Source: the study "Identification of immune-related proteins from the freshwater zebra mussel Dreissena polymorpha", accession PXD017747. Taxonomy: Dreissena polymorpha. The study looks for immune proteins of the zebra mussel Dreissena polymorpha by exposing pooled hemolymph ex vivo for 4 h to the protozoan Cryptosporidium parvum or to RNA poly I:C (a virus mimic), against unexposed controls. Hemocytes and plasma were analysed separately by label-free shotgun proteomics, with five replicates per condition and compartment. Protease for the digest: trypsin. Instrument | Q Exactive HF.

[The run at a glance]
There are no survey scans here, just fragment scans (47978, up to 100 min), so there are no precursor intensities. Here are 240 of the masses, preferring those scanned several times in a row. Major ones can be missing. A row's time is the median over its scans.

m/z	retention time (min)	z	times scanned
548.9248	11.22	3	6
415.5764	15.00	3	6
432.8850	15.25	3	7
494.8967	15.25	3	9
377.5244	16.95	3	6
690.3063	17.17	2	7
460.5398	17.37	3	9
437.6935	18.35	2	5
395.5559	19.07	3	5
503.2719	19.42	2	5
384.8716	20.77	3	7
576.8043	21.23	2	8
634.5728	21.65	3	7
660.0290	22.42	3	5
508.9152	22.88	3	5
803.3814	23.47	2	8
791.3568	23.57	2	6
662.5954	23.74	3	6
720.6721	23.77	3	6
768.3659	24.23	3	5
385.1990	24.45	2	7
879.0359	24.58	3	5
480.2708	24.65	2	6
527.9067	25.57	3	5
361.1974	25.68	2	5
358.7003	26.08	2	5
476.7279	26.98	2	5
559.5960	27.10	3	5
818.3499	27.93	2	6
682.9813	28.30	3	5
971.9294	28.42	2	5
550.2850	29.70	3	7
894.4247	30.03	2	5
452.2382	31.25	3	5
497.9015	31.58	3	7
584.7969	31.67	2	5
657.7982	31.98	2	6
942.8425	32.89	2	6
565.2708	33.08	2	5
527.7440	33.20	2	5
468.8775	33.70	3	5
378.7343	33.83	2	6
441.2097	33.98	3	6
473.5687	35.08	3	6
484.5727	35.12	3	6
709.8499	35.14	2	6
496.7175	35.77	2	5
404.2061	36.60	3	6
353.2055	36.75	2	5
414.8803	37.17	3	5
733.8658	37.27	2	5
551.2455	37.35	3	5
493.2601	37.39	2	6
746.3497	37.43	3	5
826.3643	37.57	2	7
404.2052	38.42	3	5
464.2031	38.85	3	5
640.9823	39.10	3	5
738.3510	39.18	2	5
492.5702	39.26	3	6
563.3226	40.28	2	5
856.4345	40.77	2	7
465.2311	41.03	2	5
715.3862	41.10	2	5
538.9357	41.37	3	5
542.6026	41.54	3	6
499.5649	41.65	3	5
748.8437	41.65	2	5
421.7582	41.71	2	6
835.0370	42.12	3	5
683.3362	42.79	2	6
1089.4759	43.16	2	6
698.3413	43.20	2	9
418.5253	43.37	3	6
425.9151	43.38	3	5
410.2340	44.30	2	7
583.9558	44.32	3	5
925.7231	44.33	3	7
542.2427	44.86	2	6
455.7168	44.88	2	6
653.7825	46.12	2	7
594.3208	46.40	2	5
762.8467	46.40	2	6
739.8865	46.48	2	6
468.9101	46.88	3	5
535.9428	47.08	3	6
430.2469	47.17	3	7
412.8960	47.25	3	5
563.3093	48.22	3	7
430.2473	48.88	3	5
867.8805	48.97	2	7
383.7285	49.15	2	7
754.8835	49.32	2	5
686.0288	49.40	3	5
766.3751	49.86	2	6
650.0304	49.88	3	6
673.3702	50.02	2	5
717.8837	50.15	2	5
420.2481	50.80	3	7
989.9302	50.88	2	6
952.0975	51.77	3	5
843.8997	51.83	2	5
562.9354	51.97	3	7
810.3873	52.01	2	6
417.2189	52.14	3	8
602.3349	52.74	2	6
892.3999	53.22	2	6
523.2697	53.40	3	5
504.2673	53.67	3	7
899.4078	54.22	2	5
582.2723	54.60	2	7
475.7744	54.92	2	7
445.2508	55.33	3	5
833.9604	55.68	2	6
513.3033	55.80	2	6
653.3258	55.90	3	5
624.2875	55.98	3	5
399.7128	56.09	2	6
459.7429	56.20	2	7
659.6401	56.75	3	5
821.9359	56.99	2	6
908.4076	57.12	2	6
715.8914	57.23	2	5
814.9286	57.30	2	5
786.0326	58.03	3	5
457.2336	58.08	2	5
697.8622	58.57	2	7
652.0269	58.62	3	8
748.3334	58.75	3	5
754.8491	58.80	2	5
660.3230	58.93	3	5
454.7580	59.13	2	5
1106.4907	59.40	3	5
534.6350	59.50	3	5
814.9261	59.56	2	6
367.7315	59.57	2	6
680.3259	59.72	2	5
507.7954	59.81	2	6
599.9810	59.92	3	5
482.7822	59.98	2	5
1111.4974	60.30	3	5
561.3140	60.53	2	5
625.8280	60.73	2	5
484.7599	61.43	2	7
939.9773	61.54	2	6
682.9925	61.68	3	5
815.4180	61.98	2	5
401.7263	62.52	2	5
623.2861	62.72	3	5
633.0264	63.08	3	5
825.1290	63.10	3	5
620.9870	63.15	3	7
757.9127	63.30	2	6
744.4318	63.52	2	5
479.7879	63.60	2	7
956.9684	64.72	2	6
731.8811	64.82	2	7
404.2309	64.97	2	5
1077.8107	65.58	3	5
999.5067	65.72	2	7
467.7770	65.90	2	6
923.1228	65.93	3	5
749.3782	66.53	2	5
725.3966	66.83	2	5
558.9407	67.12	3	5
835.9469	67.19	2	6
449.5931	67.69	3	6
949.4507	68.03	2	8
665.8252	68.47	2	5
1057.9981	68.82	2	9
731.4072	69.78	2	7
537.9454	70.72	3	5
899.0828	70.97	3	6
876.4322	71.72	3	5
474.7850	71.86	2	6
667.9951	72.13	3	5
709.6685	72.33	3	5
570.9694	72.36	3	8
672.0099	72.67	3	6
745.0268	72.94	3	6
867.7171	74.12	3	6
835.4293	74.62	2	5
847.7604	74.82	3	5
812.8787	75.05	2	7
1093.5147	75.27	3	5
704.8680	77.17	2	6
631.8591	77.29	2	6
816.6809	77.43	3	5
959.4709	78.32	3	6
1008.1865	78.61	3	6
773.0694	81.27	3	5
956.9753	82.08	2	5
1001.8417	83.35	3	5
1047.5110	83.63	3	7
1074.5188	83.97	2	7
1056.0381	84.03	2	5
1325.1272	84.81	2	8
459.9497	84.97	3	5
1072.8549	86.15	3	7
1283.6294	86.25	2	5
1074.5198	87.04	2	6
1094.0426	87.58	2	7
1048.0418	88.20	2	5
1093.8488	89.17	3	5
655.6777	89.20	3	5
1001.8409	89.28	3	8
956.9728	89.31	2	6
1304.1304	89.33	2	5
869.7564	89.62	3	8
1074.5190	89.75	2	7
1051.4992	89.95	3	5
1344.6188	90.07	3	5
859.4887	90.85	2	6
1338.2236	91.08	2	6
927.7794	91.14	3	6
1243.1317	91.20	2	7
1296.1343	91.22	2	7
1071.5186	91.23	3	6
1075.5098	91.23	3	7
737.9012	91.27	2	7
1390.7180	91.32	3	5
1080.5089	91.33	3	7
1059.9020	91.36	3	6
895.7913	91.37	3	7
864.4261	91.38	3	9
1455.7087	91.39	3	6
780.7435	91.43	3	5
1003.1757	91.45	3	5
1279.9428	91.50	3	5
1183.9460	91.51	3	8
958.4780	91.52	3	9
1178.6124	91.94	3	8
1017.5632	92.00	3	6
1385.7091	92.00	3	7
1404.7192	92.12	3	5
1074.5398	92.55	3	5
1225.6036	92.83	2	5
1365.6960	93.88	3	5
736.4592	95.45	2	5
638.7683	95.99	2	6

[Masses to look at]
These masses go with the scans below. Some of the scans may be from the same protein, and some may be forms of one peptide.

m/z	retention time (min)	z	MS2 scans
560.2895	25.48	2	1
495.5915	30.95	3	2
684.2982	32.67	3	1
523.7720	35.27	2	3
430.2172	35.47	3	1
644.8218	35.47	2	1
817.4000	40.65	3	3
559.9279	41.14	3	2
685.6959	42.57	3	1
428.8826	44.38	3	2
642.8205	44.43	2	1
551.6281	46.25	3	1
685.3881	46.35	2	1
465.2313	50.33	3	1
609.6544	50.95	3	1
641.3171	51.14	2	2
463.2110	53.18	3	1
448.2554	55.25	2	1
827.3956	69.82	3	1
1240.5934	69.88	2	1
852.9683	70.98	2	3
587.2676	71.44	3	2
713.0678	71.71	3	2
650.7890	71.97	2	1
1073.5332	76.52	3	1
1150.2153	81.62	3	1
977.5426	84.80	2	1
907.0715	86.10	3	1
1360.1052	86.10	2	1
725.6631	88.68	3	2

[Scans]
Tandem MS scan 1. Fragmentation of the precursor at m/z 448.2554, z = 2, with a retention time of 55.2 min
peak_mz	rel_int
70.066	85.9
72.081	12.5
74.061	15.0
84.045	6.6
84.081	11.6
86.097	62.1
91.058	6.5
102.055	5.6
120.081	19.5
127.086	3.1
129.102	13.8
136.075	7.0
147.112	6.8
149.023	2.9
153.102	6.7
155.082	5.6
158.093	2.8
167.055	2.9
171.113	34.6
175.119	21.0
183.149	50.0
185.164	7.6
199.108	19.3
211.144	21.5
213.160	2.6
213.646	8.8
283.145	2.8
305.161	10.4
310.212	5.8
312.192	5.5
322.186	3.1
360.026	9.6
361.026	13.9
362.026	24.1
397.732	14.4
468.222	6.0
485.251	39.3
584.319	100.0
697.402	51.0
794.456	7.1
Top candidate: TPIVYFR
How sure: 99%
Protein: C1q domain-containing protein (DPMN_143321, A0A9D4GDG1)
Explained peaks: 70.066 (imm P) | 72.081 (imm V) | 74.061 (a1) | 86.097 (imm L/I) | 120.081 (imm F) | 136.075 (imm Y) | 158.093 (y1-NH3) | 171.113 (a2) | 175.119 (y1) | 183.149 (int. PI-CO) | 185.164 (int. IV-CO) | 199.108 (b2) | 211.144 (int. PI) | 213.160 (int. IV) | 305.161 (y2-NH3) | 310.212 (int. PIV) | 312.192 (b3) | 322.186 (y2) | 397.732 (y6 2+) | 468.222 (y3-NH3) | 485.251 (y3) | 584.319 (y4) | 697.402 (y5) | 794.456 (y6)

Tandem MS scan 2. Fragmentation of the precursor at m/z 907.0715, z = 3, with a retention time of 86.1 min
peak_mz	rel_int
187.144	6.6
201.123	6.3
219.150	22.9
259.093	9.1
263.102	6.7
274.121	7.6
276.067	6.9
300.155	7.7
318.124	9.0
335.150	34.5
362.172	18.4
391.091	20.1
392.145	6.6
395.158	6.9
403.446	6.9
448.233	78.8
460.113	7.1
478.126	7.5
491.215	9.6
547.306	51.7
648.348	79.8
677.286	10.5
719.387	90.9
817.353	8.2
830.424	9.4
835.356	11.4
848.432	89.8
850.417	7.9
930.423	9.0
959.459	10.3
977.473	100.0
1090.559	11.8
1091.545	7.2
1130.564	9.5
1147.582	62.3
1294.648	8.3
Top candidate: VFDEWGTIC[+57.0215]DDSFGLEEATVIC[+57.0215]R
How sure: 99%
Protein: SRCR domain-containing protein (DPMN_073559, A0A9D4HDE6)
Explained peaks: 201.123 (int. TV) | 219.150 (a2) | 259.093 (int. EE) | 263.102 (int. FD) | 274.121 (int. IC[+57.0215]) | 276.067 (int. C[+57.0215]D) | 300.155 (int. GLE) | 318.124 (y2-NH3) | 335.150 (y2) | 362.172 (b3) | 391.091 (int. C[+57.0215]DD) | 392.145 (int. FDE) | 448.233 (y3) | 478.126 (int. C[+57.0215]DDS) | 491.215 (b4) | 547.306 (y4) | 648.348 (y5) | 677.286 (b5) | 719.387 (y6) | 817.353 (b7-H2O) | 830.424 (y7-H2O) | 835.356 (b7) | 848.432 (y7) | 959.459 (y8-H2O) | 977.473 (y8) | 1090.559 (y9) | 1130.564 (y10-NH3) | 1147.582 (y10) | 1294.648 (y11)

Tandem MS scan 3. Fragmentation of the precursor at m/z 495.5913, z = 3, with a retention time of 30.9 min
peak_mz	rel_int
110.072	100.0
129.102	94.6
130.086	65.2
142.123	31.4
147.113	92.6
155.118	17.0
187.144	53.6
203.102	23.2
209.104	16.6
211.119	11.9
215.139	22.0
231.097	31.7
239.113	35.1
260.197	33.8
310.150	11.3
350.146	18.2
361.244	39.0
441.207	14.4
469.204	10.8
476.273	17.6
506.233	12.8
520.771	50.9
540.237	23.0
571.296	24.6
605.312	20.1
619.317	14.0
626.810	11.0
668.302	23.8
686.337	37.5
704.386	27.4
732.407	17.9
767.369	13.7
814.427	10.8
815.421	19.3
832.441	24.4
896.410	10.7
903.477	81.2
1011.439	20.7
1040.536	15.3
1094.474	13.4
Top candidate: ITETHAQVEDTLK
How sure: 99%
Protein: Uncharacterized protein (DPMN_144284, A0A9D4GFB3)
Explained peaks: 110.072 (imm H) | 129.102 (y1-H2O) | 130.086 (y1-NH3) | 147.113 (y1) | 187.144 (a2) | 203.102 (int. TE-CO) | 209.104 (int. HA) | 211.119 (int. TH-CO) | 215.139 (b2) | 231.097 (int. TE) | 239.113 (int. TH) | 260.197 (y2) | 310.150 (int. THA) | 361.244 (y3) | 469.204 (int. TETH) | 476.273 (y4) | 520.771 (y9 2+) | 571.296 (y10 2+) | 605.312 (y5) | 626.810 (y11-H2O 2+) | 686.337 (y12 2+) | 704.386 (y6) | 814.427 (y7-H2O) | 815.421 (y7-NH3) | 832.441 (y7) | 903.477 (y8) | 1040.536 (y9)

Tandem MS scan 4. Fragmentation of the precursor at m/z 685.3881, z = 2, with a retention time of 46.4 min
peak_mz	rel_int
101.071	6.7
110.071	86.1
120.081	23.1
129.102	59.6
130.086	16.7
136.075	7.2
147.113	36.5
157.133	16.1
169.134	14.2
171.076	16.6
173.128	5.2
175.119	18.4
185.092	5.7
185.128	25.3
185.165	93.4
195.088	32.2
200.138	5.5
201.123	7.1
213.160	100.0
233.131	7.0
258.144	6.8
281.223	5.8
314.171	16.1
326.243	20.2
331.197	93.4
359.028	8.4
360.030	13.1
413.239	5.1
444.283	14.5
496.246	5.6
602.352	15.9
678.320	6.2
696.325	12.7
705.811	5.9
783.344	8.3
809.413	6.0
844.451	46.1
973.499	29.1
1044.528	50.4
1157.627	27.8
Top candidate: IVIAEGGQGTLPSK
How sure: 99%
Protein: Uncharacterized protein (DPMN_003942, A0A9D4MPV1)
Explained peaks: 101.071 (imm Q) | 129.102 (y1-H2O) | 130.086 (y1-NH3) | 147.113 (y1) | 157.133 (int. IA-CO) | 185.092 (int. PS) | 185.128 (int. IA) | 185.165 (a2) | 213.160 (b2) | 314.171 (y3-NH3) | 326.243 (b3) | 331.197 (y3) | 413.239 (int. VIAE) | 444.283 (y4) | 602.352 (y6) | 844.451 (y9) | 973.499 (y10) | 1044.528 (y11) | 1157.627 (y12)

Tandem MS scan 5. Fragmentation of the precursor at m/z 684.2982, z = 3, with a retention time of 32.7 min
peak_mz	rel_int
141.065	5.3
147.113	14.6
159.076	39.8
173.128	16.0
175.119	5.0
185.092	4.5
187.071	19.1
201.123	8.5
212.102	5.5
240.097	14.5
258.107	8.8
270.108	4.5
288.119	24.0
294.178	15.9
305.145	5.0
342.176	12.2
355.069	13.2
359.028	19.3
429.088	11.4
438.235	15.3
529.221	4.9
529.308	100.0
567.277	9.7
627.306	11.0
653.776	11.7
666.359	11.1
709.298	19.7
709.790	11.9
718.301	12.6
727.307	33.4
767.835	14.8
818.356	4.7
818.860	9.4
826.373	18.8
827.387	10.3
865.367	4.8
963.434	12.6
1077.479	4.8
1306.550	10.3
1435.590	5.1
Top candidate: TGEQTVENDNHVC[+57.0215]EGSFK
How sure: 99%
Protein: C-type lectin domain-containing protein (DPMN_135401, A0A9D4FY22)
Explained peaks: 141.065 (b2-H2O) | 147.113 (y1) | 159.076 (b2) | 173.128 (int. TV-CO) | 187.071 (int. GE) | 201.123 (int. TV) | 240.097 (int. EQ-H2O) | 258.107 (int. EQ) | 270.108 (b3-H2O) | 288.119 (b3) | 294.178 (y2) | 438.235 (y4) | 567.277 (y5) | 653.776 (y11 2+) | 709.298 (y6-H2O) | 709.790 (y12-NH3 2+) | 718.301 (y12 2+) | 727.307 (y6) | 767.835 (y13 2+) | 818.356 (y14 2+) | 826.373 (y7) | 963.434 (y8) | 1077.479 (y9) | 1306.550 (y11) | 1435.590 (y12)

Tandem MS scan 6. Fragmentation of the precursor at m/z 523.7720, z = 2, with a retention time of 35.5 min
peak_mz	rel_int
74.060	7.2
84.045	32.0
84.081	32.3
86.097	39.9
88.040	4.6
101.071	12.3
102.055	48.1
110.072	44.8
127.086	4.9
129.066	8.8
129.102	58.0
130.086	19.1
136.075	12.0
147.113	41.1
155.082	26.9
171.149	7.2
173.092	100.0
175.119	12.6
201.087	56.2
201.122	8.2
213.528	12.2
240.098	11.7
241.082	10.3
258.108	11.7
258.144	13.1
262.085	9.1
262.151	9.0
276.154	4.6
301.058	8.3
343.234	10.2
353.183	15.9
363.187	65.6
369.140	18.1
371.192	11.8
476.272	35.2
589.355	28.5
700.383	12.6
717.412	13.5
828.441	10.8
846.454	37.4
Top candidate: AEEQLLSEK
How sure: 99%
Protein: Ferritin (DPMN_167929, A0A9D4IZ26)
Explained peaks: 84.045 (imm E-H2O) | 84.081 (imm K-NH3) | 86.097 (imm L/I) | 101.071 (imm Q) | 102.055 (imm E) | 129.102 (y1-H2O) | 130.086 (y1-NH3) | 147.113 (y1) | 173.092 (a2) | 201.087 (b2) | 201.122 (int. LS) | 240.098 (int. EQ-H2O) | 258.108 (int. EQ) | 258.144 (y2-H2O) | 276.154 (y2) | 353.183 (int. EQL-H2O) | 363.187 (y3) | 371.192 (int. EQL) | 476.272 (y4) | 589.355 (y5) | 700.383 (y6-NH3) | 717.412 (y6) | 828.441 (y7-H2O) | 846.454 (y7)

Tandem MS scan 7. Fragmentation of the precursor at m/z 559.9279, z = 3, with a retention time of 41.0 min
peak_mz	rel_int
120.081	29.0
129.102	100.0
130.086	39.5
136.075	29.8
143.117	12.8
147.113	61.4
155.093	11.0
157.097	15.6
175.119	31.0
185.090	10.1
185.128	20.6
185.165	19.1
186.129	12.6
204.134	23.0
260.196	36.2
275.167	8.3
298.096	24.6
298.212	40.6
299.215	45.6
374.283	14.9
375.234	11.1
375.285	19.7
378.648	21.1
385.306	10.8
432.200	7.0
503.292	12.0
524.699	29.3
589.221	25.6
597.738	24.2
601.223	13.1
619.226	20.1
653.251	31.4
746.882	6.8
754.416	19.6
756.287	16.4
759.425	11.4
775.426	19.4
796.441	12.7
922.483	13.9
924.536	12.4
Top candidate: HC[+57.0215]SSFHYEEQLLK
How sure: 99%
Protein: C1q domain-containing protein (DPMN_045756, A0A9D4D6K5)
Explained peaks: 120.081 (imm F) | 129.102 (y1-H2O) | 130.086 (y1-NH3) | 136.075 (imm Y) | 147.113 (y1) | 260.196 (y2) | 298.096 (b2) | 378.648 (b6 2+) | 524.699 (b8 2+) | 589.221 (b9 2+) | 601.223 (b5-H2O) | 619.226 (b5) | 653.251 (b10 2+) | 756.287 (b6) | 759.425 (y6) | 922.483 (y7)

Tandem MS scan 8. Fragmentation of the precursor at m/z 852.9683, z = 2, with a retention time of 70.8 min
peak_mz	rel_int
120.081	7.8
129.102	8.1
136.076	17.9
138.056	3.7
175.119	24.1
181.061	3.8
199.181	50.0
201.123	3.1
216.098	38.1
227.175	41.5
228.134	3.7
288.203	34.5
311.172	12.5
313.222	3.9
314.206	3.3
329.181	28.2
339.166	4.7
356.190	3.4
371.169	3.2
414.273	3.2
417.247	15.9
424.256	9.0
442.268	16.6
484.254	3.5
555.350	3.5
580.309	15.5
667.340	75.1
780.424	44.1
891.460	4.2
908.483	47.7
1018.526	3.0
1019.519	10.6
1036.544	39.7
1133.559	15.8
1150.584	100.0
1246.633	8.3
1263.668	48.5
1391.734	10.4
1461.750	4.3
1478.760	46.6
Top candidate: ILSQLNQQISYELR
How sure: 99%
Protein: Ferritin (DPMN_167929, A0A9D4IZ26)
Explained peaks: 136.076 (imm Y) | 175.119 (y1) | 199.181 (a2) | 201.123 (int. LS) | 216.098 (int. SQ) | 227.175 (b2) | 228.134 (int. LN) | 288.203 (y2) | 311.172 (int. LSQ-H2O) | 314.206 (b3) | 329.181 (int. LSQ) | 356.190 (int. QLN) | 371.169 (int. NQQ) | 414.273 (a4) | 417.247 (y3) | 424.256 (b4-H2O) | 442.268 (b4) | 484.254 (int. QLNQ) | 555.350 (b5) | 580.309 (y4) | 667.340 (y5) | 780.424 (y6) | 891.460 (y7-NH3) | 908.483 (y7) | 1018.526 (y8-H2O) | 1019.519 (y8-NH3) | 1036.544 (y8) | 1133.559 (y9-NH3) | 1150.584 (y9) | 1246.633 (y10-NH3) | 1263.668 (y10) | 1391.734 (y11) | 1478.760 (y12)

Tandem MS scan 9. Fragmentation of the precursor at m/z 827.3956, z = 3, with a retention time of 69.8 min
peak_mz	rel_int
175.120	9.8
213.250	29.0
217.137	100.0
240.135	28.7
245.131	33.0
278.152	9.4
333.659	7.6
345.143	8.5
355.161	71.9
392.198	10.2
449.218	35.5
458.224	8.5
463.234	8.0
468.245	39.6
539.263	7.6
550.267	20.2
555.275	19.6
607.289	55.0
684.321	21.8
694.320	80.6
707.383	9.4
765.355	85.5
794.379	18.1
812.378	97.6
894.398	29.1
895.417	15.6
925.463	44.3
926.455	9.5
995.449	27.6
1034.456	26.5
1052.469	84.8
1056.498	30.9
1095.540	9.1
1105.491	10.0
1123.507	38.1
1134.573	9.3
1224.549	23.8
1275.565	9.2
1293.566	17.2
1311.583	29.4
Top candidate: IMPAADLSEQISTAGTEASGTGNMK
How sure: 99%
Protein: Alpha-1,4 glucan phosphorylase (DPMN_089197, A0A9D4KVI1)
Explained peaks: 217.137 (a2) | 240.135 (int. PAA) | 245.131 (b2) | 278.152 (y2) | 345.143 (int. SEQ) | 355.161 (int. PAAD) | 392.198 (y3) | 449.218 (y4) | 458.224 (int. LSEQ) | 468.245 (int. PAADL) | 550.267 (y5) | 555.275 (int. PAADLS) | 607.289 (y6) | 694.320 (y7) | 765.355 (y8) | 894.398 (y9) | 995.449 (y10) | 1034.456 (y11-H2O) | 1052.469 (y11) | 1056.498 (b10) | 1105.491 (y12-H2O) | 1123.507 (y12) | 1224.549 (y13) | 1293.566 (y14-H2O) | 1311.583 (y14)

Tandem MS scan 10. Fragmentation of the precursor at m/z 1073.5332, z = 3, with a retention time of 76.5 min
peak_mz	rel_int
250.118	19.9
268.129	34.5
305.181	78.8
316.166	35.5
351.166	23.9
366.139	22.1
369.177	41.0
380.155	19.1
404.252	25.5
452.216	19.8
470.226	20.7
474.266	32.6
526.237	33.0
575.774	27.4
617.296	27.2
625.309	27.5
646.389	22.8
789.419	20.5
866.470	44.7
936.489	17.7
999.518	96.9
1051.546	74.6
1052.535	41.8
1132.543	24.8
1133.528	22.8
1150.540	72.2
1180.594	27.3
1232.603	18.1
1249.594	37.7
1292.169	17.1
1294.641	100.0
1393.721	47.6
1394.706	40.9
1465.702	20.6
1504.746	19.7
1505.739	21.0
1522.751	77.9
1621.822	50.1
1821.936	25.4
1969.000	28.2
Top candidate: TPATTFTSGN[+0.9840]GVVFSQVEVNEGQGYNKVTGK selected as M+1
How sure: 55%
Competing matches: TPATTFTSGNGVVFSQVEVNEGQGYNKVTGK selected as M+2 - 30%
Deamidation and a 13C precursor both add about 1 Da.
Protein: C1q domain-containing protein (DPMN_143321, A0A9D4GDG1)
Explained peaks, taking the likeliest candidate: 305.181 (y3) | 404.252 (y4) | 646.389 (y6) | 866.470 (y8) | 1051.546 (y10) | 1180.594 (y11) | 1249.594 (y24 2+) | 1294.641 (y12) | 1393.721 (y13) | 1465.702 (y28-H2O 2+) | 1504.746 (y14-H2O) | 1505.739 (y14-NH3) | 1522.751 (y14) | 1621.822 (y15)

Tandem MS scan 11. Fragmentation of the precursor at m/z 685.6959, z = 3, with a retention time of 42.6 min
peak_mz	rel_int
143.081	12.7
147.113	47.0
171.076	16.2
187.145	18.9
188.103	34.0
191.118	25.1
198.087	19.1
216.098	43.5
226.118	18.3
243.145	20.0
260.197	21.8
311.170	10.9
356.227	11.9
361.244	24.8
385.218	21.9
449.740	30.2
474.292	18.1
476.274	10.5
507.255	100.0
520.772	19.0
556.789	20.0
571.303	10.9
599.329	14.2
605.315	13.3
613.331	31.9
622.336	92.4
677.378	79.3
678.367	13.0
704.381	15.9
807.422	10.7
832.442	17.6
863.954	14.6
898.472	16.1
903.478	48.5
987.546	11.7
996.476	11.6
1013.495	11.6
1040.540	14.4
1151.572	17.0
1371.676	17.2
Against scan 3, this peptide measures about 570.31 Da heavier. The peaks in common include that scan's y3, y4, y5, y6, y7, y8, y9 and y9 2+.
Top candidate: NTLNKITETHAQVEDTLK
How sure: 99%
Protein: Uncharacterized protein (DPMN_144284, A0A9D4GFB3)
Explained peaks: 147.113 (y1) | 188.103 (a2) | 198.087 (b2-H2O) | 216.098 (b2) | 260.197 (y2) | 311.170 (b3-H2O) | 356.227 (int. LNK) | 361.244 (y3) | 476.274 (y4) | 520.772 (y9 2+) | 605.315 (y5) | 704.381 (y6) | 832.442 (y7) | 863.954 (y15 2+) | 903.478 (y8) | 1040.540 (y9) | 1371.676 (y12)

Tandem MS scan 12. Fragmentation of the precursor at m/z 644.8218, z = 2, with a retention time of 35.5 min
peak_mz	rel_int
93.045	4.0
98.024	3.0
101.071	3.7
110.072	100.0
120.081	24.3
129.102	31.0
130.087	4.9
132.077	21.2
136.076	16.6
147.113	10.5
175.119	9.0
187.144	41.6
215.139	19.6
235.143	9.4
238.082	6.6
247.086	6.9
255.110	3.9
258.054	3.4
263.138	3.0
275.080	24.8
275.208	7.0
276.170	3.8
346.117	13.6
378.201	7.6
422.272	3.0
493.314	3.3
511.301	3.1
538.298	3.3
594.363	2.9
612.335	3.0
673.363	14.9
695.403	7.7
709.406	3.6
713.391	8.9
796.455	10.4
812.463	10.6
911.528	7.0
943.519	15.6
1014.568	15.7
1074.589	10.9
Top candidate: NC[+57.0215]AFTTTAFKK
How sure: 99%
Protein: Uncharacterized protein (DPMN_091589, A0A9D4R041)
Explained peaks: 120.081 (imm F) | 129.102 (y1-H2O) | 130.087 (y1-NH3) | 147.113 (y1) | 247.086 (a2) | 258.054 (b2-NH3) | 275.080 (b2) | 275.208 (y2) | 346.117 (b3) | 422.272 (y3) | 493.314 (y4) | 594.363 (y5) | 695.403 (y6) | 796.455 (y7) | 943.519 (y8) | 1014.568 (y9)

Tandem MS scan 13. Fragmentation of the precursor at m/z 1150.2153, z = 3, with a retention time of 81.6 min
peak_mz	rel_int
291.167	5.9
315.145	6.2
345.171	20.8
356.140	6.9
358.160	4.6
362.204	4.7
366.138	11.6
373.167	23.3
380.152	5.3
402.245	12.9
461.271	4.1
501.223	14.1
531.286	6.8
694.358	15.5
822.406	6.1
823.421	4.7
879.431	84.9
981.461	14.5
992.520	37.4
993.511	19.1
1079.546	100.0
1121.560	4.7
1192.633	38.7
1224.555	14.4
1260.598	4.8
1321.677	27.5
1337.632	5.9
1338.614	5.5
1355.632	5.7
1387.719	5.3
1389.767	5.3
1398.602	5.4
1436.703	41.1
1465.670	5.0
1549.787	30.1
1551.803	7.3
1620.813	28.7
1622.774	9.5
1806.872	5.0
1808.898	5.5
Top candidate: unidentified

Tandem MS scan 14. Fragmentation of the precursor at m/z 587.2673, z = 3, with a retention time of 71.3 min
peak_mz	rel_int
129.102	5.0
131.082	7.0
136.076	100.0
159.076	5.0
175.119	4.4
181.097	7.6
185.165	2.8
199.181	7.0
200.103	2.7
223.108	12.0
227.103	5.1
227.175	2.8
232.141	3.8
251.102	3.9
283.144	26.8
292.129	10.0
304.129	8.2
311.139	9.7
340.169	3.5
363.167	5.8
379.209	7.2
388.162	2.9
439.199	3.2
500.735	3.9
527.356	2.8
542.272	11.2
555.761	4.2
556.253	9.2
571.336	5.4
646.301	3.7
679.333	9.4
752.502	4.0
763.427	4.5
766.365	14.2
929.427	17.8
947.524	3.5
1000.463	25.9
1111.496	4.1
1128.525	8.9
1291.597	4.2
Top candidate: ASYFYQAYSHYFGR
How sure: 99%
Protein: Ferritin (DPMN_167929, A0A9D4IZ26)
Explained peaks: 131.082 (a2) | 136.076 (imm Y) | 159.076 (b2) | 175.119 (y1) | 200.103 (int. QA) | 223.108 (int. SY-CO) | 232.141 (y2) | 251.102 (int. SY) | 283.144 (int. YF-CO) | 292.129 (int. YQ) | 304.129 (b3-H2O) | 311.139 (int. YF) | 340.169 (y5 2+) | 363.167 (int. YQA) | 379.209 (y3) | 388.162 (int. YSH) | 439.199 (int. FYQ) | 500.735 (y8 2+) | 542.272 (y4) | 555.761 (y9-H2O 2+) | 556.253 (y9-NH3 2+) | 646.301 (y10 2+) | 679.333 (y5) | 766.365 (y6) | 929.427 (y7) | 1000.463 (y8) | 1111.496 (y9-NH3) | 1128.525 (y9) | 1291.597 (y10)

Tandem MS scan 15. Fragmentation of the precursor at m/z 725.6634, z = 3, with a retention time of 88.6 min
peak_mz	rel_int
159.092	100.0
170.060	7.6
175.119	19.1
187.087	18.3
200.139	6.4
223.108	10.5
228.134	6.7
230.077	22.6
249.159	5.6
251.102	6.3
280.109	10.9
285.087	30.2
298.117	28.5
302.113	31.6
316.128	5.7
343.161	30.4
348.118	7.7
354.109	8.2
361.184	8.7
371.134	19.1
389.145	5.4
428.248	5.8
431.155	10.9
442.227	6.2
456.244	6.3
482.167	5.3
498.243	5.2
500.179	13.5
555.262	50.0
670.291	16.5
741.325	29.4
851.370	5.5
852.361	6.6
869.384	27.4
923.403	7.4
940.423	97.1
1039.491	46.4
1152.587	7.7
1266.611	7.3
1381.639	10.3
Top candidate: [+42.0106]-SWDSYLDNLVAQADGHADR
How sure: 99%
Protein: Profilin (DPMN_048050, A0A9D4I3M4)
Explained peaks: 159.092 (imm W) | 175.119 (y1) | 200.139 (int. NL-CO) | 223.108 (int. SY-CO) | 228.134 (int. NL) | 230.077 (int. DN) | 251.102 (int. SY) | 298.117 (b2-H2O) | 302.113 (int. WD) | 316.128 (b2) | 343.161 (int. LDN) | 361.184 (y3) | 371.134 (int. WDS-H2O) | 389.145 (int. WDS) | 431.155 (b3) | 442.227 (int. DNLV) | 456.244 (int. LDNL) | 498.243 (y4) | 500.179 (b4-H2O) | 555.262 (y5) | 670.291 (y6) | 741.325 (y7) | 851.370 (y8-H2O) | 852.361 (y8-NH3) | 869.384 (y8) | 923.403 (y9-NH3) | 940.423 (y9) | 1039.491 (y10) | 1152.587 (y11) | 1266.611 (y12) | 1381.639 (y13)

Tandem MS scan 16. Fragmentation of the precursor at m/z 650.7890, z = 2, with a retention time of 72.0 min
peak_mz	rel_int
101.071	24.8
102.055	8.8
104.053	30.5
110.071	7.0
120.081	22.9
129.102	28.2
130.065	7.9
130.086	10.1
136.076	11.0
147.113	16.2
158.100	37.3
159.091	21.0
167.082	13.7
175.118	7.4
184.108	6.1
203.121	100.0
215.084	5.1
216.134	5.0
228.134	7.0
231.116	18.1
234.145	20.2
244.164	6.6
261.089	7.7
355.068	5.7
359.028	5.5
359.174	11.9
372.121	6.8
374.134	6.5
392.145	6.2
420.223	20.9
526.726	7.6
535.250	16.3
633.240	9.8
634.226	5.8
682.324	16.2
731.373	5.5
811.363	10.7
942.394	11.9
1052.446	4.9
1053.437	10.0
Top candidate: MVQMEFDWSK
How sure: 99%
Protein: C1q domain-containing protein (DPMN_045756, A0A9D4D6K5)
Explained peaks: 101.071 (imm Q) | 102.055 (imm E) | 104.053 (imm M) | 120.081 (imm F) | 129.102 (y1-H2O) | 130.086 (y1-NH3) | 147.113 (y1) | 159.091 (imm W) | 203.121 (a2) | 216.134 (y2-H2O) | 228.134 (int. VQ) | 231.116 (b2) | 234.145 (y2) | 261.089 (int. ME) | 359.174 (b3) | 374.134 (int. EFD-H2O) | 392.145 (int. EFD) | 420.223 (y3) | 526.726 (y8-H2O 2+) | 535.250 (y4) | 682.324 (y5) | 811.363 (y6) | 942.394 (y7) | 1052.446 (y8-H2O) | 1053.437 (y8-NH3)

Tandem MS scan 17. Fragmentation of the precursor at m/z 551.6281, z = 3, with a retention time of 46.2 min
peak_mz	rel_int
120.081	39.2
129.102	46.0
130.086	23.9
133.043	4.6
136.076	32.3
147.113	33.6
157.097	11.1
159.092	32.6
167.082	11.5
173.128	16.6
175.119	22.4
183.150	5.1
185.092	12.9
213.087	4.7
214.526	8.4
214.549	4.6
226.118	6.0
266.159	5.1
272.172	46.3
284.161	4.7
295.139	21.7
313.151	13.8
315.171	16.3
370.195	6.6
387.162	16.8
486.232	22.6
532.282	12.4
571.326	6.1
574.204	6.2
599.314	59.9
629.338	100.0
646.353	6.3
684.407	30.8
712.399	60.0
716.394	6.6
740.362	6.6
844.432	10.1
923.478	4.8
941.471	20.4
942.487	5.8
Top candidate: RDDVLIPSQPSVNGR
How sure: 99%
Protein: protein-tyrosine-phosphatase (DPMN_144860, A0A9D4IWY6)
Explained peaks: 157.097 (int. PS-CO) | 167.082 (int. PS-H2O) | 175.119 (y1) | 185.092 (int. PS) | 226.118 (int. QP) | 284.161 (int. PSV) | 295.139 (int. PSQ-H2O) | 313.151 (int. PSQ) | 315.171 (y6 2+) | 370.195 (y7-H2O 2+) | 387.162 (b3) | 486.232 (b4) | 532.282 (y5) | 599.314 (b5) | 629.338 (y6) | 684.407 (a6) | 712.399 (b6) | 740.362 (y7-NH3) | 844.432 (y8) | 923.478 (y9-H2O) | 941.471 (y9)

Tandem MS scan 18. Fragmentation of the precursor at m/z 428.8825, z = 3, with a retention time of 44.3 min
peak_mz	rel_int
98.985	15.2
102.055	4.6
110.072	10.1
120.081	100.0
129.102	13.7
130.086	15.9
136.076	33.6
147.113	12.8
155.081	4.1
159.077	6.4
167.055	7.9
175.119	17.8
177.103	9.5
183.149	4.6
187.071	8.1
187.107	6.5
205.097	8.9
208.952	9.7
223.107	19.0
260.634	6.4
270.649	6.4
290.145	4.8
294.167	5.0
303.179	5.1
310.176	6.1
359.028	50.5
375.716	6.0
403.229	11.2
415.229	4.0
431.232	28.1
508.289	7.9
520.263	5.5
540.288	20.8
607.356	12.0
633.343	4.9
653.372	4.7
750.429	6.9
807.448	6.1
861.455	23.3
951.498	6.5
Top candidate: FGEGSGPIHLDR
How sure: 99%
Protein: SRCR domain-containing protein (DPMN_073559, A0A9D4HDE6)
Explained peaks: 102.055 (imm E) | 110.072 (imm H) | 120.081 (imm F) | 155.081 (int. GP) | 159.077 (int. GE-CO) | 175.119 (y1) | 177.103 (a2) | 187.071 (int. GE) | 205.097 (b2) | 270.649 (y4 2+) | 290.145 (y2) | 375.716 (y6 2+) | 403.229 (y3) | 540.288 (y4) | 653.372 (y5) | 750.429 (y6) | 807.448 (y7) | 951.498 (y9)

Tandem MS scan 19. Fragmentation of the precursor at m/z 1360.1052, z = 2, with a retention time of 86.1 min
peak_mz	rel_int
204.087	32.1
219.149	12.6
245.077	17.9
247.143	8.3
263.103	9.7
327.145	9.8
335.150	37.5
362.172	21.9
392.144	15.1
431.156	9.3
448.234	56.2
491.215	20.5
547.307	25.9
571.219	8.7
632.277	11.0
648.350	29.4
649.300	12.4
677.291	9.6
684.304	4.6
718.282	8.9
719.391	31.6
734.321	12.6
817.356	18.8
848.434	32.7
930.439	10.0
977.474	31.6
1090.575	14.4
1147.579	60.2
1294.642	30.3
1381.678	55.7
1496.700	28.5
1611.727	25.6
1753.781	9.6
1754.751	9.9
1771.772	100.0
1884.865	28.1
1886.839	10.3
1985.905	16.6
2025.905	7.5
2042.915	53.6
The same neutral mass as scan 2, at another charge and at about the same time. Recurring here: scan 2's y4, y5, y6, y7, y8, y9, y10 and y11.
Top candidate: VFDEWGTIC[+57.0215]DDSFGLEEATVIC[+57.0215]R
How sure: 99%
Protein: SRCR domain-containing protein (DPMN_073559, A0A9D4HDE6)
Explained peaks: 219.149 (a2) | 245.077 (int. DE) | 247.143 (b2) | 263.103 (int. FD) | 335.150 (y2) | 362.172 (b3) | 392.144 (int. FDE) | 431.156 (int. DEW) | 448.234 (y3) | 491.215 (b4) | 547.307 (y4) | 648.350 (y5) | 649.300 (a5) | 677.291 (b5) | 719.391 (y6) | 734.321 (b6) | 817.356 (b7-H2O) | 848.434 (y7) | 930.439 (b8-H2O) | 977.474 (y8) | 1090.575 (y9) | 1147.579 (y10) | 1294.642 (y11) | 1381.678 (y12) | 1496.700 (y13) | 1611.727 (y14) | 1753.781 (y15-H2O) | 1754.751 (y15-NH3) | 1771.772 (y15) | 1884.865 (y16) | 1985.905 (y17) | 2025.905 (y18-NH3) | 2042.915 (y18)

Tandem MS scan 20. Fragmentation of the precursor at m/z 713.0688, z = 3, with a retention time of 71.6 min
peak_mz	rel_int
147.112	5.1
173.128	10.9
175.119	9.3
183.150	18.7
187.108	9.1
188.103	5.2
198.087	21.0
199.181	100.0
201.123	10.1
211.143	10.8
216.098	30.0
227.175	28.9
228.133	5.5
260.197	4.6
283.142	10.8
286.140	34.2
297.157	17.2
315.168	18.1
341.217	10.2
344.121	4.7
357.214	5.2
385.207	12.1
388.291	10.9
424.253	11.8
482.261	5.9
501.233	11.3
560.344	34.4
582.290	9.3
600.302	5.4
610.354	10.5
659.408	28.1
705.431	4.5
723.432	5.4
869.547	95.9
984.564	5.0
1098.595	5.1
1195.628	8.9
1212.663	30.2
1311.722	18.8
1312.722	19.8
Top candidate: LINTVADVVNNDPIVGDKLK
How sure: 99%
Protein: Alpha-1,4 glucan phosphorylase (DPMN_089197, A0A9D4KVI1)
Explained peaks: 147.112 (y1) | 173.128 (int. TV-CO) | 183.150 (int. PI-CO) | 188.103 (int. NT-CO) | 198.087 (int. NT-H2O) | 199.181 (a2) | 201.123 (int. TV) | 211.143 (int. PI) | 216.098 (int. NT) | 227.175 (b2) | 228.133 (int. IN) | 260.197 (y2) | 286.140 (int. VAD) | 297.157 (int. NTV-H2O) | 315.168 (int. NTV) | 341.217 (b3) | 344.121 (int. NND) | 357.214 (int. DKL) | 385.207 (int. VADV) | 388.291 (y3) | 424.253 (b4-H2O) | 482.261 (int. PIVGD) | 560.344 (y5) | 610.354 (int. PIVGDK) | 659.408 (y6) | 869.547 (y8) | 984.564 (y9) | 1195.628 (y11-NH3) | 1212.663 (y11) | 1311.722 (y12) | 1312.722 (y12 M+1)

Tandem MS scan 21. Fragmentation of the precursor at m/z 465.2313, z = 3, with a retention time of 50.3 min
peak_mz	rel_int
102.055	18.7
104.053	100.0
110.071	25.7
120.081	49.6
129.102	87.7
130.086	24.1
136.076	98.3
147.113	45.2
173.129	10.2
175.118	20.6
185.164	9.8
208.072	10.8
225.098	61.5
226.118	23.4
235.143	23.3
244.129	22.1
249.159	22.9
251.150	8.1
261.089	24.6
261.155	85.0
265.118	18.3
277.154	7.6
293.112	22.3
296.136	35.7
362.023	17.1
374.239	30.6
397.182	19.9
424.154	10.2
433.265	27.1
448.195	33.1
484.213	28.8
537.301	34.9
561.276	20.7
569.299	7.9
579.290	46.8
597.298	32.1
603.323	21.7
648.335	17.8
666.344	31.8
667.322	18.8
Top candidate: SHATSLMEYINK
How sure: 99%
Protein: Ferritin (DPMN_167929, A0A9D4IZ26)
Explained peaks: 102.055 (imm E) | 104.053 (imm M) | 110.071 (imm H) | 129.102 (y1-H2O) | 130.086 (y1-NH3) | 136.076 (imm Y) | 147.113 (y1) | 225.098 (b2) | 244.129 (y2-NH3) | 249.159 (int. YI-CO) | 261.089 (int. ME) | 261.155 (y2) | 265.118 (int. EY-CO) | 277.154 (int. YI) | 293.112 (int. EY) | 296.136 (b3) | 374.239 (y3) | 397.182 (b4) | 424.154 (int. MEY) | 484.213 (b5) | 537.301 (y4) | 569.299 (a6) | 579.290 (b6-H2O) | 597.298 (b6) | 648.335 (y5-H2O) | 666.344 (y5)

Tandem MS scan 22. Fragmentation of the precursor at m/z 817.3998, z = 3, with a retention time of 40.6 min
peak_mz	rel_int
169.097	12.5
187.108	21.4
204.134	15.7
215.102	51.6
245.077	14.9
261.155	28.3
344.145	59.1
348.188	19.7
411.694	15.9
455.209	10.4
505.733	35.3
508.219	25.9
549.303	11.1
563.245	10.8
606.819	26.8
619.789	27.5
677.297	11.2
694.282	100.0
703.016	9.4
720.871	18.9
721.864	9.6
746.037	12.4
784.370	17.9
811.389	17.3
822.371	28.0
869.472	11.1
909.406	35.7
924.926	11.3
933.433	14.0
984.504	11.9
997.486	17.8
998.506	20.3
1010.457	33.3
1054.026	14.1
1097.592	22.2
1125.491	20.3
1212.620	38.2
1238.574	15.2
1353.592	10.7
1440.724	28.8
Top candidate: unknown

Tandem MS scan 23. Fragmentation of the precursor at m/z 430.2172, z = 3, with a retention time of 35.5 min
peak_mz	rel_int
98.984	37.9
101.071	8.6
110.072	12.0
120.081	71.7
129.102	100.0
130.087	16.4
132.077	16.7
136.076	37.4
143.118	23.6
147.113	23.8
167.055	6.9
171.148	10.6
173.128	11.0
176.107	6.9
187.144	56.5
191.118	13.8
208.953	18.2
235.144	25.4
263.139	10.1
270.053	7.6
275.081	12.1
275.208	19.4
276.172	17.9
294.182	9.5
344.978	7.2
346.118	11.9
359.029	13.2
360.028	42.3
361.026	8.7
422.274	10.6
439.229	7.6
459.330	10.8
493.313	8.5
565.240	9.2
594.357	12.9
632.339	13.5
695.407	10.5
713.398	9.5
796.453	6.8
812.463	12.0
Same neutral mass as scan 12, at another charge and at about the same time. The peaks in common include scan 12's b3, y1, y2, y3, y4, y5, y6 and y7.
Top candidate: NC[+57.0215]AFTTTAFKK
How sure: 99%
Protein: Uncharacterized protein (DPMN_091589, A0A9D4R041)
Explained peaks: 120.081 (imm F) | 129.102 (y1-H2O) | 130.087 (y1-NH3) | 147.113 (y1) | 275.081 (b2) | 275.208 (y2) | 346.118 (b3) | 422.274 (y3) | 493.313 (y4) | 594.357 (y5) | 695.407 (y6) | 796.453 (y7)

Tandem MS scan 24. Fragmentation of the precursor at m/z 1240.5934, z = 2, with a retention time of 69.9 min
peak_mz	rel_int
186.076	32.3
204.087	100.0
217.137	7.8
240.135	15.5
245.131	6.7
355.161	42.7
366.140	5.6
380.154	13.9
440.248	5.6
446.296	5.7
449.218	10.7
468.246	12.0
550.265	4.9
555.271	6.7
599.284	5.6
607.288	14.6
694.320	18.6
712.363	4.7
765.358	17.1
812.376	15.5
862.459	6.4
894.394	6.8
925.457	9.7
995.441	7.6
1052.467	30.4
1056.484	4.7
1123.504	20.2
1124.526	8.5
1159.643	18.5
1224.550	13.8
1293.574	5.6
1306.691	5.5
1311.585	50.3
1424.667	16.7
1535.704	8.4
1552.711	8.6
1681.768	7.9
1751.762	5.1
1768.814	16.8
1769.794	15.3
The same neutral mass as scan 9, at another charge and at about the same time. Recurring here: that scan's y7, y8, y9, y10, y11, y12, y13 and y14.
Top candidate: IMPAADLSEQISTAGTEASGTGNMK
How sure: 90%
Protein: Alpha-1,4 glucan phosphorylase (DPMN_089197, A0A9D4KVI1)
Explained peaks: 217.137 (a2) | 240.135 (int. PAA) | 245.131 (b2) | 355.161 (int. PAAD) | 449.218 (y4) | 468.246 (int. PAADL) | 550.265 (y5) | 599.284 (b6) | 607.288 (y6) | 694.320 (y7) | 712.363 (b7) | 765.358 (y8) | 894.394 (y9) | 995.441 (y10) | 1052.467 (y11) | 1123.504 (y12) | 1224.550 (y13) | 1293.574 (y14-H2O) | 1311.585 (y14) | 1424.667 (y15) | 1535.704 (y16-NH3) | 1552.711 (y16) | 1681.768 (y17) | 1751.762 (y18-NH3) | 1768.814 (y18)

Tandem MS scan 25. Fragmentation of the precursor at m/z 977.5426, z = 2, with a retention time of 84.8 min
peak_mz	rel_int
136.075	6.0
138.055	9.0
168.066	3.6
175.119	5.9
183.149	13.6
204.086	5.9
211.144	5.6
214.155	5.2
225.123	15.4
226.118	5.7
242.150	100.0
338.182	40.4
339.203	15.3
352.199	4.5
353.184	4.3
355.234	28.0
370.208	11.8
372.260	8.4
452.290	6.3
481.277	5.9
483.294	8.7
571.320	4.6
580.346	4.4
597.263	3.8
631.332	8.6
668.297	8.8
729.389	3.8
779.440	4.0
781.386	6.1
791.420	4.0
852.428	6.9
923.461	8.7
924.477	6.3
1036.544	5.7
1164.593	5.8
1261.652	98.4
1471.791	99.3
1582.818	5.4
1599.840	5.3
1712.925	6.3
Top candidate: IQLQPIPGALAAIASGDYR
How sure: 99%
Protein: MD-2-related lipid-recognition domain-containing protein (DPMN_073217, A0A9D4BYM7)
Explained peaks: 136.075 (imm Y) | 175.119 (y1) | 183.149 (int. PI-CO) | 211.144 (int. PI) | 214.155 (a2) | 225.123 (b2-NH3) | 226.118 (int. QP) | 242.150 (b2) | 338.182 (y2) | 339.203 (int. LQP) | 355.234 (b3) | 370.208 (int. QLQ) | 452.290 (int. LQPI) | 481.277 (int. PGALAA) | 483.294 (b4) | 580.346 (b5) | 597.263 (y5) | 631.332 (y13 2+) | 668.297 (y6) | 781.386 (y7) | 791.420 (y16-H2O 2+) | 852.428 (y8) | 923.461 (y9) | 1036.544 (y10) | 1164.593 (y12) | 1261.652 (y13) | 1471.791 (y15) | 1582.818 (y16-NH3) | 1599.840 (y16) | 1712.925 (y17)

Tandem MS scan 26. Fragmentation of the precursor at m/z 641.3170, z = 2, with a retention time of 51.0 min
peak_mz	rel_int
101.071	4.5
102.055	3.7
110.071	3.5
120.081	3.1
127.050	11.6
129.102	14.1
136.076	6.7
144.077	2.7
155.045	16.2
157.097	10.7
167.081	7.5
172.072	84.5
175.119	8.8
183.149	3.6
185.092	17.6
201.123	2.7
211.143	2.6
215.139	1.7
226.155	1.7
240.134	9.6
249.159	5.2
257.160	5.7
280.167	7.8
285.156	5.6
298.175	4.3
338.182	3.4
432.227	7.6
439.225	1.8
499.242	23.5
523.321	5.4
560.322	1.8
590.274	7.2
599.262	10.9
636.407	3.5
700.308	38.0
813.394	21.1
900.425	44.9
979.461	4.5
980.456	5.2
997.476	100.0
Top candidate: GNLPSITC[+57.0215]TYR
How sure: 99%
Protein: Secreted protein (DPMN_123999, A0A9D4GVC5)
Explained peaks: 136.076 (imm Y) | 144.077 (a2) | 155.045 (b2-NH3) | 157.097 (int. PS-CO) | 167.081 (int. PS-H2O) | 172.072 (b2) | 175.119 (y1) | 183.149 (int. LP-CO) | 185.092 (int. PS) | 201.123 (int. SI) | 211.143 (int. LP) | 215.139 (int. IT) | 257.160 (a3) | 280.167 (int. LPS-H2O) | 285.156 (b3) | 298.175 (int. LPS) | 338.182 (y2) | 439.225 (y3) | 499.242 (y8 2+) | 599.262 (y4) | 700.308 (y5) | 813.394 (y6) | 900.425 (y7) | 979.461 (y8-H2O) | 980.456 (y8-NH3) | 997.476 (y8)

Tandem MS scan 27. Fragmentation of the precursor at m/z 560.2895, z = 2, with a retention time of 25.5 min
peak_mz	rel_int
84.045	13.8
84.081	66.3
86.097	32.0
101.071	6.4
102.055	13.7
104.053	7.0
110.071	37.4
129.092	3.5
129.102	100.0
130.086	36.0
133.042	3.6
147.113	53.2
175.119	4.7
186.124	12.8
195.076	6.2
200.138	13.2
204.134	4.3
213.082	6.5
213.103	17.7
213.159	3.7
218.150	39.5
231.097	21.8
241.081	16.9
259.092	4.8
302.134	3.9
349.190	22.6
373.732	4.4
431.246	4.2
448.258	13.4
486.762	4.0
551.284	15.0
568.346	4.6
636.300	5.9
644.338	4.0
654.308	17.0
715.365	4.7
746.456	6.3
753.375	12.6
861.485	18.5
Top candidate: EEDGKLVMAK
How sure: 99%
Protein: Profilin (DPMN_048050, A0A9D4I3M4)
Explained peaks: 84.045 (imm E-H2O) | 84.081 (imm K-NH3) | 86.097 (imm L/I) | 102.055 (a1) | 104.053 (imm M) | 129.102 (y1-H2O) | 130.086 (y1-NH3) | 147.113 (y1) | 186.124 (int. GK) | 200.138 (y2-H2O) | 213.159 (int. LV) | 218.150 (y2) | 231.097 (a2) | 241.081 (b2-H2O) | 259.092 (b2) | 349.190 (y3) | 373.732 (y7 2+) | 431.246 (y8 2+) | 448.258 (y4) | 486.762 (y9-H2O 2+) | 551.284 (p-H2O 2+) | 654.308 (b6-H2O) | 746.456 (y7) | 753.375 (b7-H2O) | 861.485 (y8)

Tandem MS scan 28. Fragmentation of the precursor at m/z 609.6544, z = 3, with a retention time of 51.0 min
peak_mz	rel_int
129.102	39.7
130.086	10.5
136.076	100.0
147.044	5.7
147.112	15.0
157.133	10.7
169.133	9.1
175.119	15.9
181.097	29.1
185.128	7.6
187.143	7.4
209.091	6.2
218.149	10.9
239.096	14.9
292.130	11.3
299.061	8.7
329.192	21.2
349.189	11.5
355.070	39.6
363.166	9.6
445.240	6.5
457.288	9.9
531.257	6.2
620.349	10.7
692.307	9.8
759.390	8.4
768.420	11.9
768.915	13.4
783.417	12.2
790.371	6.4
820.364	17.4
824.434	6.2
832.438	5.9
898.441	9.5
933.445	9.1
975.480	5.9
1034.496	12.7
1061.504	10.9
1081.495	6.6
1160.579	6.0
Relative to scan 27, this peptide measures about 707.38 Da heavier. The peaks in common include scan 27's y1, y2 and y3.
Top candidate: YQFLREEDGKLVMAK
How sure: 90%
Protein: Profilin (DPMN_048050, A0A9D4I3M4)
Explained peaks: 129.102 (y1-H2O) | 130.086 (y1-NH3) | 136.076 (imm Y) | 147.112 (y1) | 218.149 (y2) | 292.130 (b2) | 349.189 (y3) | 768.420 (y13 2+) | 768.915 (y13 2+ M+1) | 832.438 (y14 2+) | 1081.495 (b8)

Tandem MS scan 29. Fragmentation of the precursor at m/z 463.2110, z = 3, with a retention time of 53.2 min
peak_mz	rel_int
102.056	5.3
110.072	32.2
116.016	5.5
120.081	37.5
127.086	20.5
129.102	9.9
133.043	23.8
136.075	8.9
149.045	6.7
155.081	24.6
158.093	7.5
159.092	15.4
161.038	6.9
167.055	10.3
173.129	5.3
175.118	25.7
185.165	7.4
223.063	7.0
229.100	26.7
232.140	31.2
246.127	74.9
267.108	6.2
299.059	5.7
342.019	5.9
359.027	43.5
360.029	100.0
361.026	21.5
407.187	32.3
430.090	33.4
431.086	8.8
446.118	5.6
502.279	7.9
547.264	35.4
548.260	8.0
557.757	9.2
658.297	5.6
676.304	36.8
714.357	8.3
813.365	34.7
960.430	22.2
Top candidate: C[+57.0215]LGPFHEWEGR
How sure: 99%
Protein: Glycogen debranching enzyme glucanotransferase domain-containing protein (DPMN_157297, A0A9D4INP3)
Explained peaks: 102.056 (imm E) | 110.072 (imm H) | 120.081 (imm F) | 127.086 (int. GP-CO) | 133.043 (a1) | 155.081 (int. GP) | 158.093 (y1-NH3) | 159.092 (imm W) | 175.118 (y1) | 232.140 (y2) | 246.127 (a2) | 267.108 (int. HE) | 407.187 (y6 2+) | 547.264 (y4) | 557.757 (y9 2+) | 658.297 (y5-H2O) | 676.304 (y5) | 813.365 (y6) | 960.430 (y7)

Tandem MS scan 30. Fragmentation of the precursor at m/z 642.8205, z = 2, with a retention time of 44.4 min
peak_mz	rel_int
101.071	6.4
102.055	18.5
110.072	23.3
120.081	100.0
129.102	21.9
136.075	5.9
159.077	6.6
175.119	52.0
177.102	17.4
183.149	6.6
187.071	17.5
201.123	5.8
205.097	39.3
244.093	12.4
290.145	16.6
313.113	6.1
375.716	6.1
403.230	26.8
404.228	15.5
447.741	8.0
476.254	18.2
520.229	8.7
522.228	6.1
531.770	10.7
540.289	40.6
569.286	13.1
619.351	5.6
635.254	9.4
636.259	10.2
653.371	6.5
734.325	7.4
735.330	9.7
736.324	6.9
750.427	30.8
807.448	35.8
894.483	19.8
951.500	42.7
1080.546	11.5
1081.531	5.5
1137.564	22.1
The same neutral mass as scan 18, at another charge and at about the same time. Shared peaks include scan 18's y2, y3, y4, y5, y6, y6 2+, y7 and y9.
Top candidate: FGEGSGPIHLDR
How sure: 99%
Protein: SRCR domain-containing protein (DPMN_073559, A0A9D4HDE6)
Explained peaks: 102.055 (imm E) | 110.072 (imm H) | 120.081 (imm F) | 159.077 (int. GE-CO) | 175.119 (y1) | 177.102 (a2) | 187.071 (int. GE) | 205.097 (b2) | 244.093 (int. GEG) | 290.145 (y2) | 375.716 (y6 2+) | 403.230 (y3) | 404.228 (y7 2+) | 447.741 (y8 2+) | 476.254 (y9 2+) | 531.770 (y10-H2O 2+) | 540.289 (y4) | 569.286 (y11 2+) | 653.371 (y5) | 750.427 (y6) | 807.448 (y7) | 894.483 (y8) | 951.500 (y9) | 1080.546 (y10) | 1137.564 (y11)

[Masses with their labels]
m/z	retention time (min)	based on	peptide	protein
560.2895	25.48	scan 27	EEDGKLVMAK	Profilin (A0A9D4I3M4)
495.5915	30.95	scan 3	ITETHAQVEDTLK	Uncharacterized protein (A0A9D4GFB3)
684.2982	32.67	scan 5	TGEQTVENDNHVC[+57.0215]EGSFK	C-type lectin domain-containing protein (A0A9D4FY22)
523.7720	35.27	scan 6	AEEQLLSEK	Ferritin (A0A9D4IZ26)
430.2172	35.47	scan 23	NC[+57.0215]AFTTTAFKK	Uncharacterized protein (A0A9D4R041)
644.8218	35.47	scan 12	NC[+57.0215]AFTTTAFKK	Uncharacterized protein (A0A9D4R041)
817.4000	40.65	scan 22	unassigned	-
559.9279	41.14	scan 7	HC[+57.0215]SSFHYEEQLLK	C1q domain-containing protein (A0A9D4D6K5)
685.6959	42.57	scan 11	NTLNKITETHAQVEDTLK	Uncharacterized protein (A0A9D4GFB3)
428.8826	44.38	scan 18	FGEGSGPIHLDR	SRCR domain-containing protein (A0A9D4HDE6)
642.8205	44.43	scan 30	FGEGSGPIHLDR	SRCR domain-containing protein (A0A9D4HDE6)
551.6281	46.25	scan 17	RDDVLIPSQPSVNGR	protein-tyrosine-phosphatase (A0A9D4IWY6)
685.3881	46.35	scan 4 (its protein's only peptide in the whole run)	IVIAEGGQGTLPSK	Uncharacterized protein (A0A9D4MPV1) (rests on one peptide)
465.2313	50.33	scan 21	SHATSLMEYINK	Ferritin (A0A9D4IZ26)
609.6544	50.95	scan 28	YQFLREEDGKLVMAK	Profilin (A0A9D4I3M4)
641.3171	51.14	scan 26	GNLPSITC[+57.0215]TYR	Secreted protein (A0A9D4GVC5)
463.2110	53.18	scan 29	C[+57.0215]LGPFHEWEGR	Glycogen debranching enzyme glucanotransferase domain-containing protein (A0A9D4INP3)
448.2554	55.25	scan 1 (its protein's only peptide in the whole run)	TPIVYFR	C1q domain-containing protein (A0A9D4GDG1) (rests on one peptide)
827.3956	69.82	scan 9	IMPAADLSEQISTAGTEASGTGNMK	Alpha-1,4 glucan phosphorylase (A0A9D4KVI1)
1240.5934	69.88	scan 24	IMPAADLSEQISTAGTEASGTGNMK	Alpha-1,4 glucan phosphorylase (A0A9D4KVI1)
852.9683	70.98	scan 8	ILSQLNQQISYELR	Ferritin (A0A9D4IZ26)
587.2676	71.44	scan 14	ASYFYQAYSHYFGR	Ferritin (A0A9D4IZ26)
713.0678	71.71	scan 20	LINTVADVVNNDPIVGDKLK	Alpha-1,4 glucan phosphorylase (A0A9D4KVI1)
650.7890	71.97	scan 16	MVQMEFDWSK	C1q domain-containing protein (A0A9D4D6K5)
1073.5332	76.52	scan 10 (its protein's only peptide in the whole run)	TPATTFTSGN[+0.9840]GVVFSQVEVNEGQGYNKVTGK selected as M+1 (uncertain)	C1q domain-containing protein (A0A9D4GDG1) (rests on one peptide)
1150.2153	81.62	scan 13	unassigned	-
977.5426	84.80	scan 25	IQLQPIPGALAAIASGDYR	MD-2-related lipid-recognition domain-containing protein (A0A9D4BYM7)
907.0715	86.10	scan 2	VFDEWGTIC[+57.0215]DDSFGLEEATVIC[+57.0215]R	SRCR domain-containing protein (A0A9D4HDE6)
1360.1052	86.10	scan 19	VFDEWGTIC[+57.0215]DDSFGLEEATVIC[+57.0215]R	SRCR domain-containing protein (A0A9D4HDE6)
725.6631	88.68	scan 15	[+42.0106]-SWDSYLDNLVAQADGHADR	Profilin (A0A9D4I3M4)

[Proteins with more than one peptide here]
- Scans 1 and 10: 2 peptides of C1q domain-containing protein (DPMN_143321, A0A9D4GDG1). These scans cover residues 111-117 and 120-150 of its 243 residues.
- Scans 2, 18, 19 and 30: 2 peptides of SRCR domain-containing protein (DPMN_073559, A0A9D4HDE6). These scans cover residues 177-188 and 295-317 of its 483 residues.
- Scans 3 and 11: 2 peptides of Uncharacterized protein (DPMN_144284, A0A9D4GFB3). These scans cover residues 49-66 of its 154 residues.
- Scans 6, 8, 14 and 21: 4 peptides of Ferritin (DPMN_167929, A0A9D4IZ26). These scans cover residues 17-53 and 74-85 of its 298 residues.
- Scans 7 and 16: 2 peptides of C1q domain-containing protein (DPMN_045756, A0A9D4D6K5). These scans cover residues 10-22 and 24-33 of its 175 residues.
- Scans 9, 20 and 24: 2 peptides of Alpha-1,4 glucan phosphorylase (DPMN_089197, A0A9D4KVI1). These scans cover residues 542-561 and 576-600 of its 774 residues.
- Scans 15, 27 and 28: 3 peptides of Profilin (DPMN_048050, A0A9D4I3M4). These scans cover residues 2-20 and 75-89 of its 135 residues.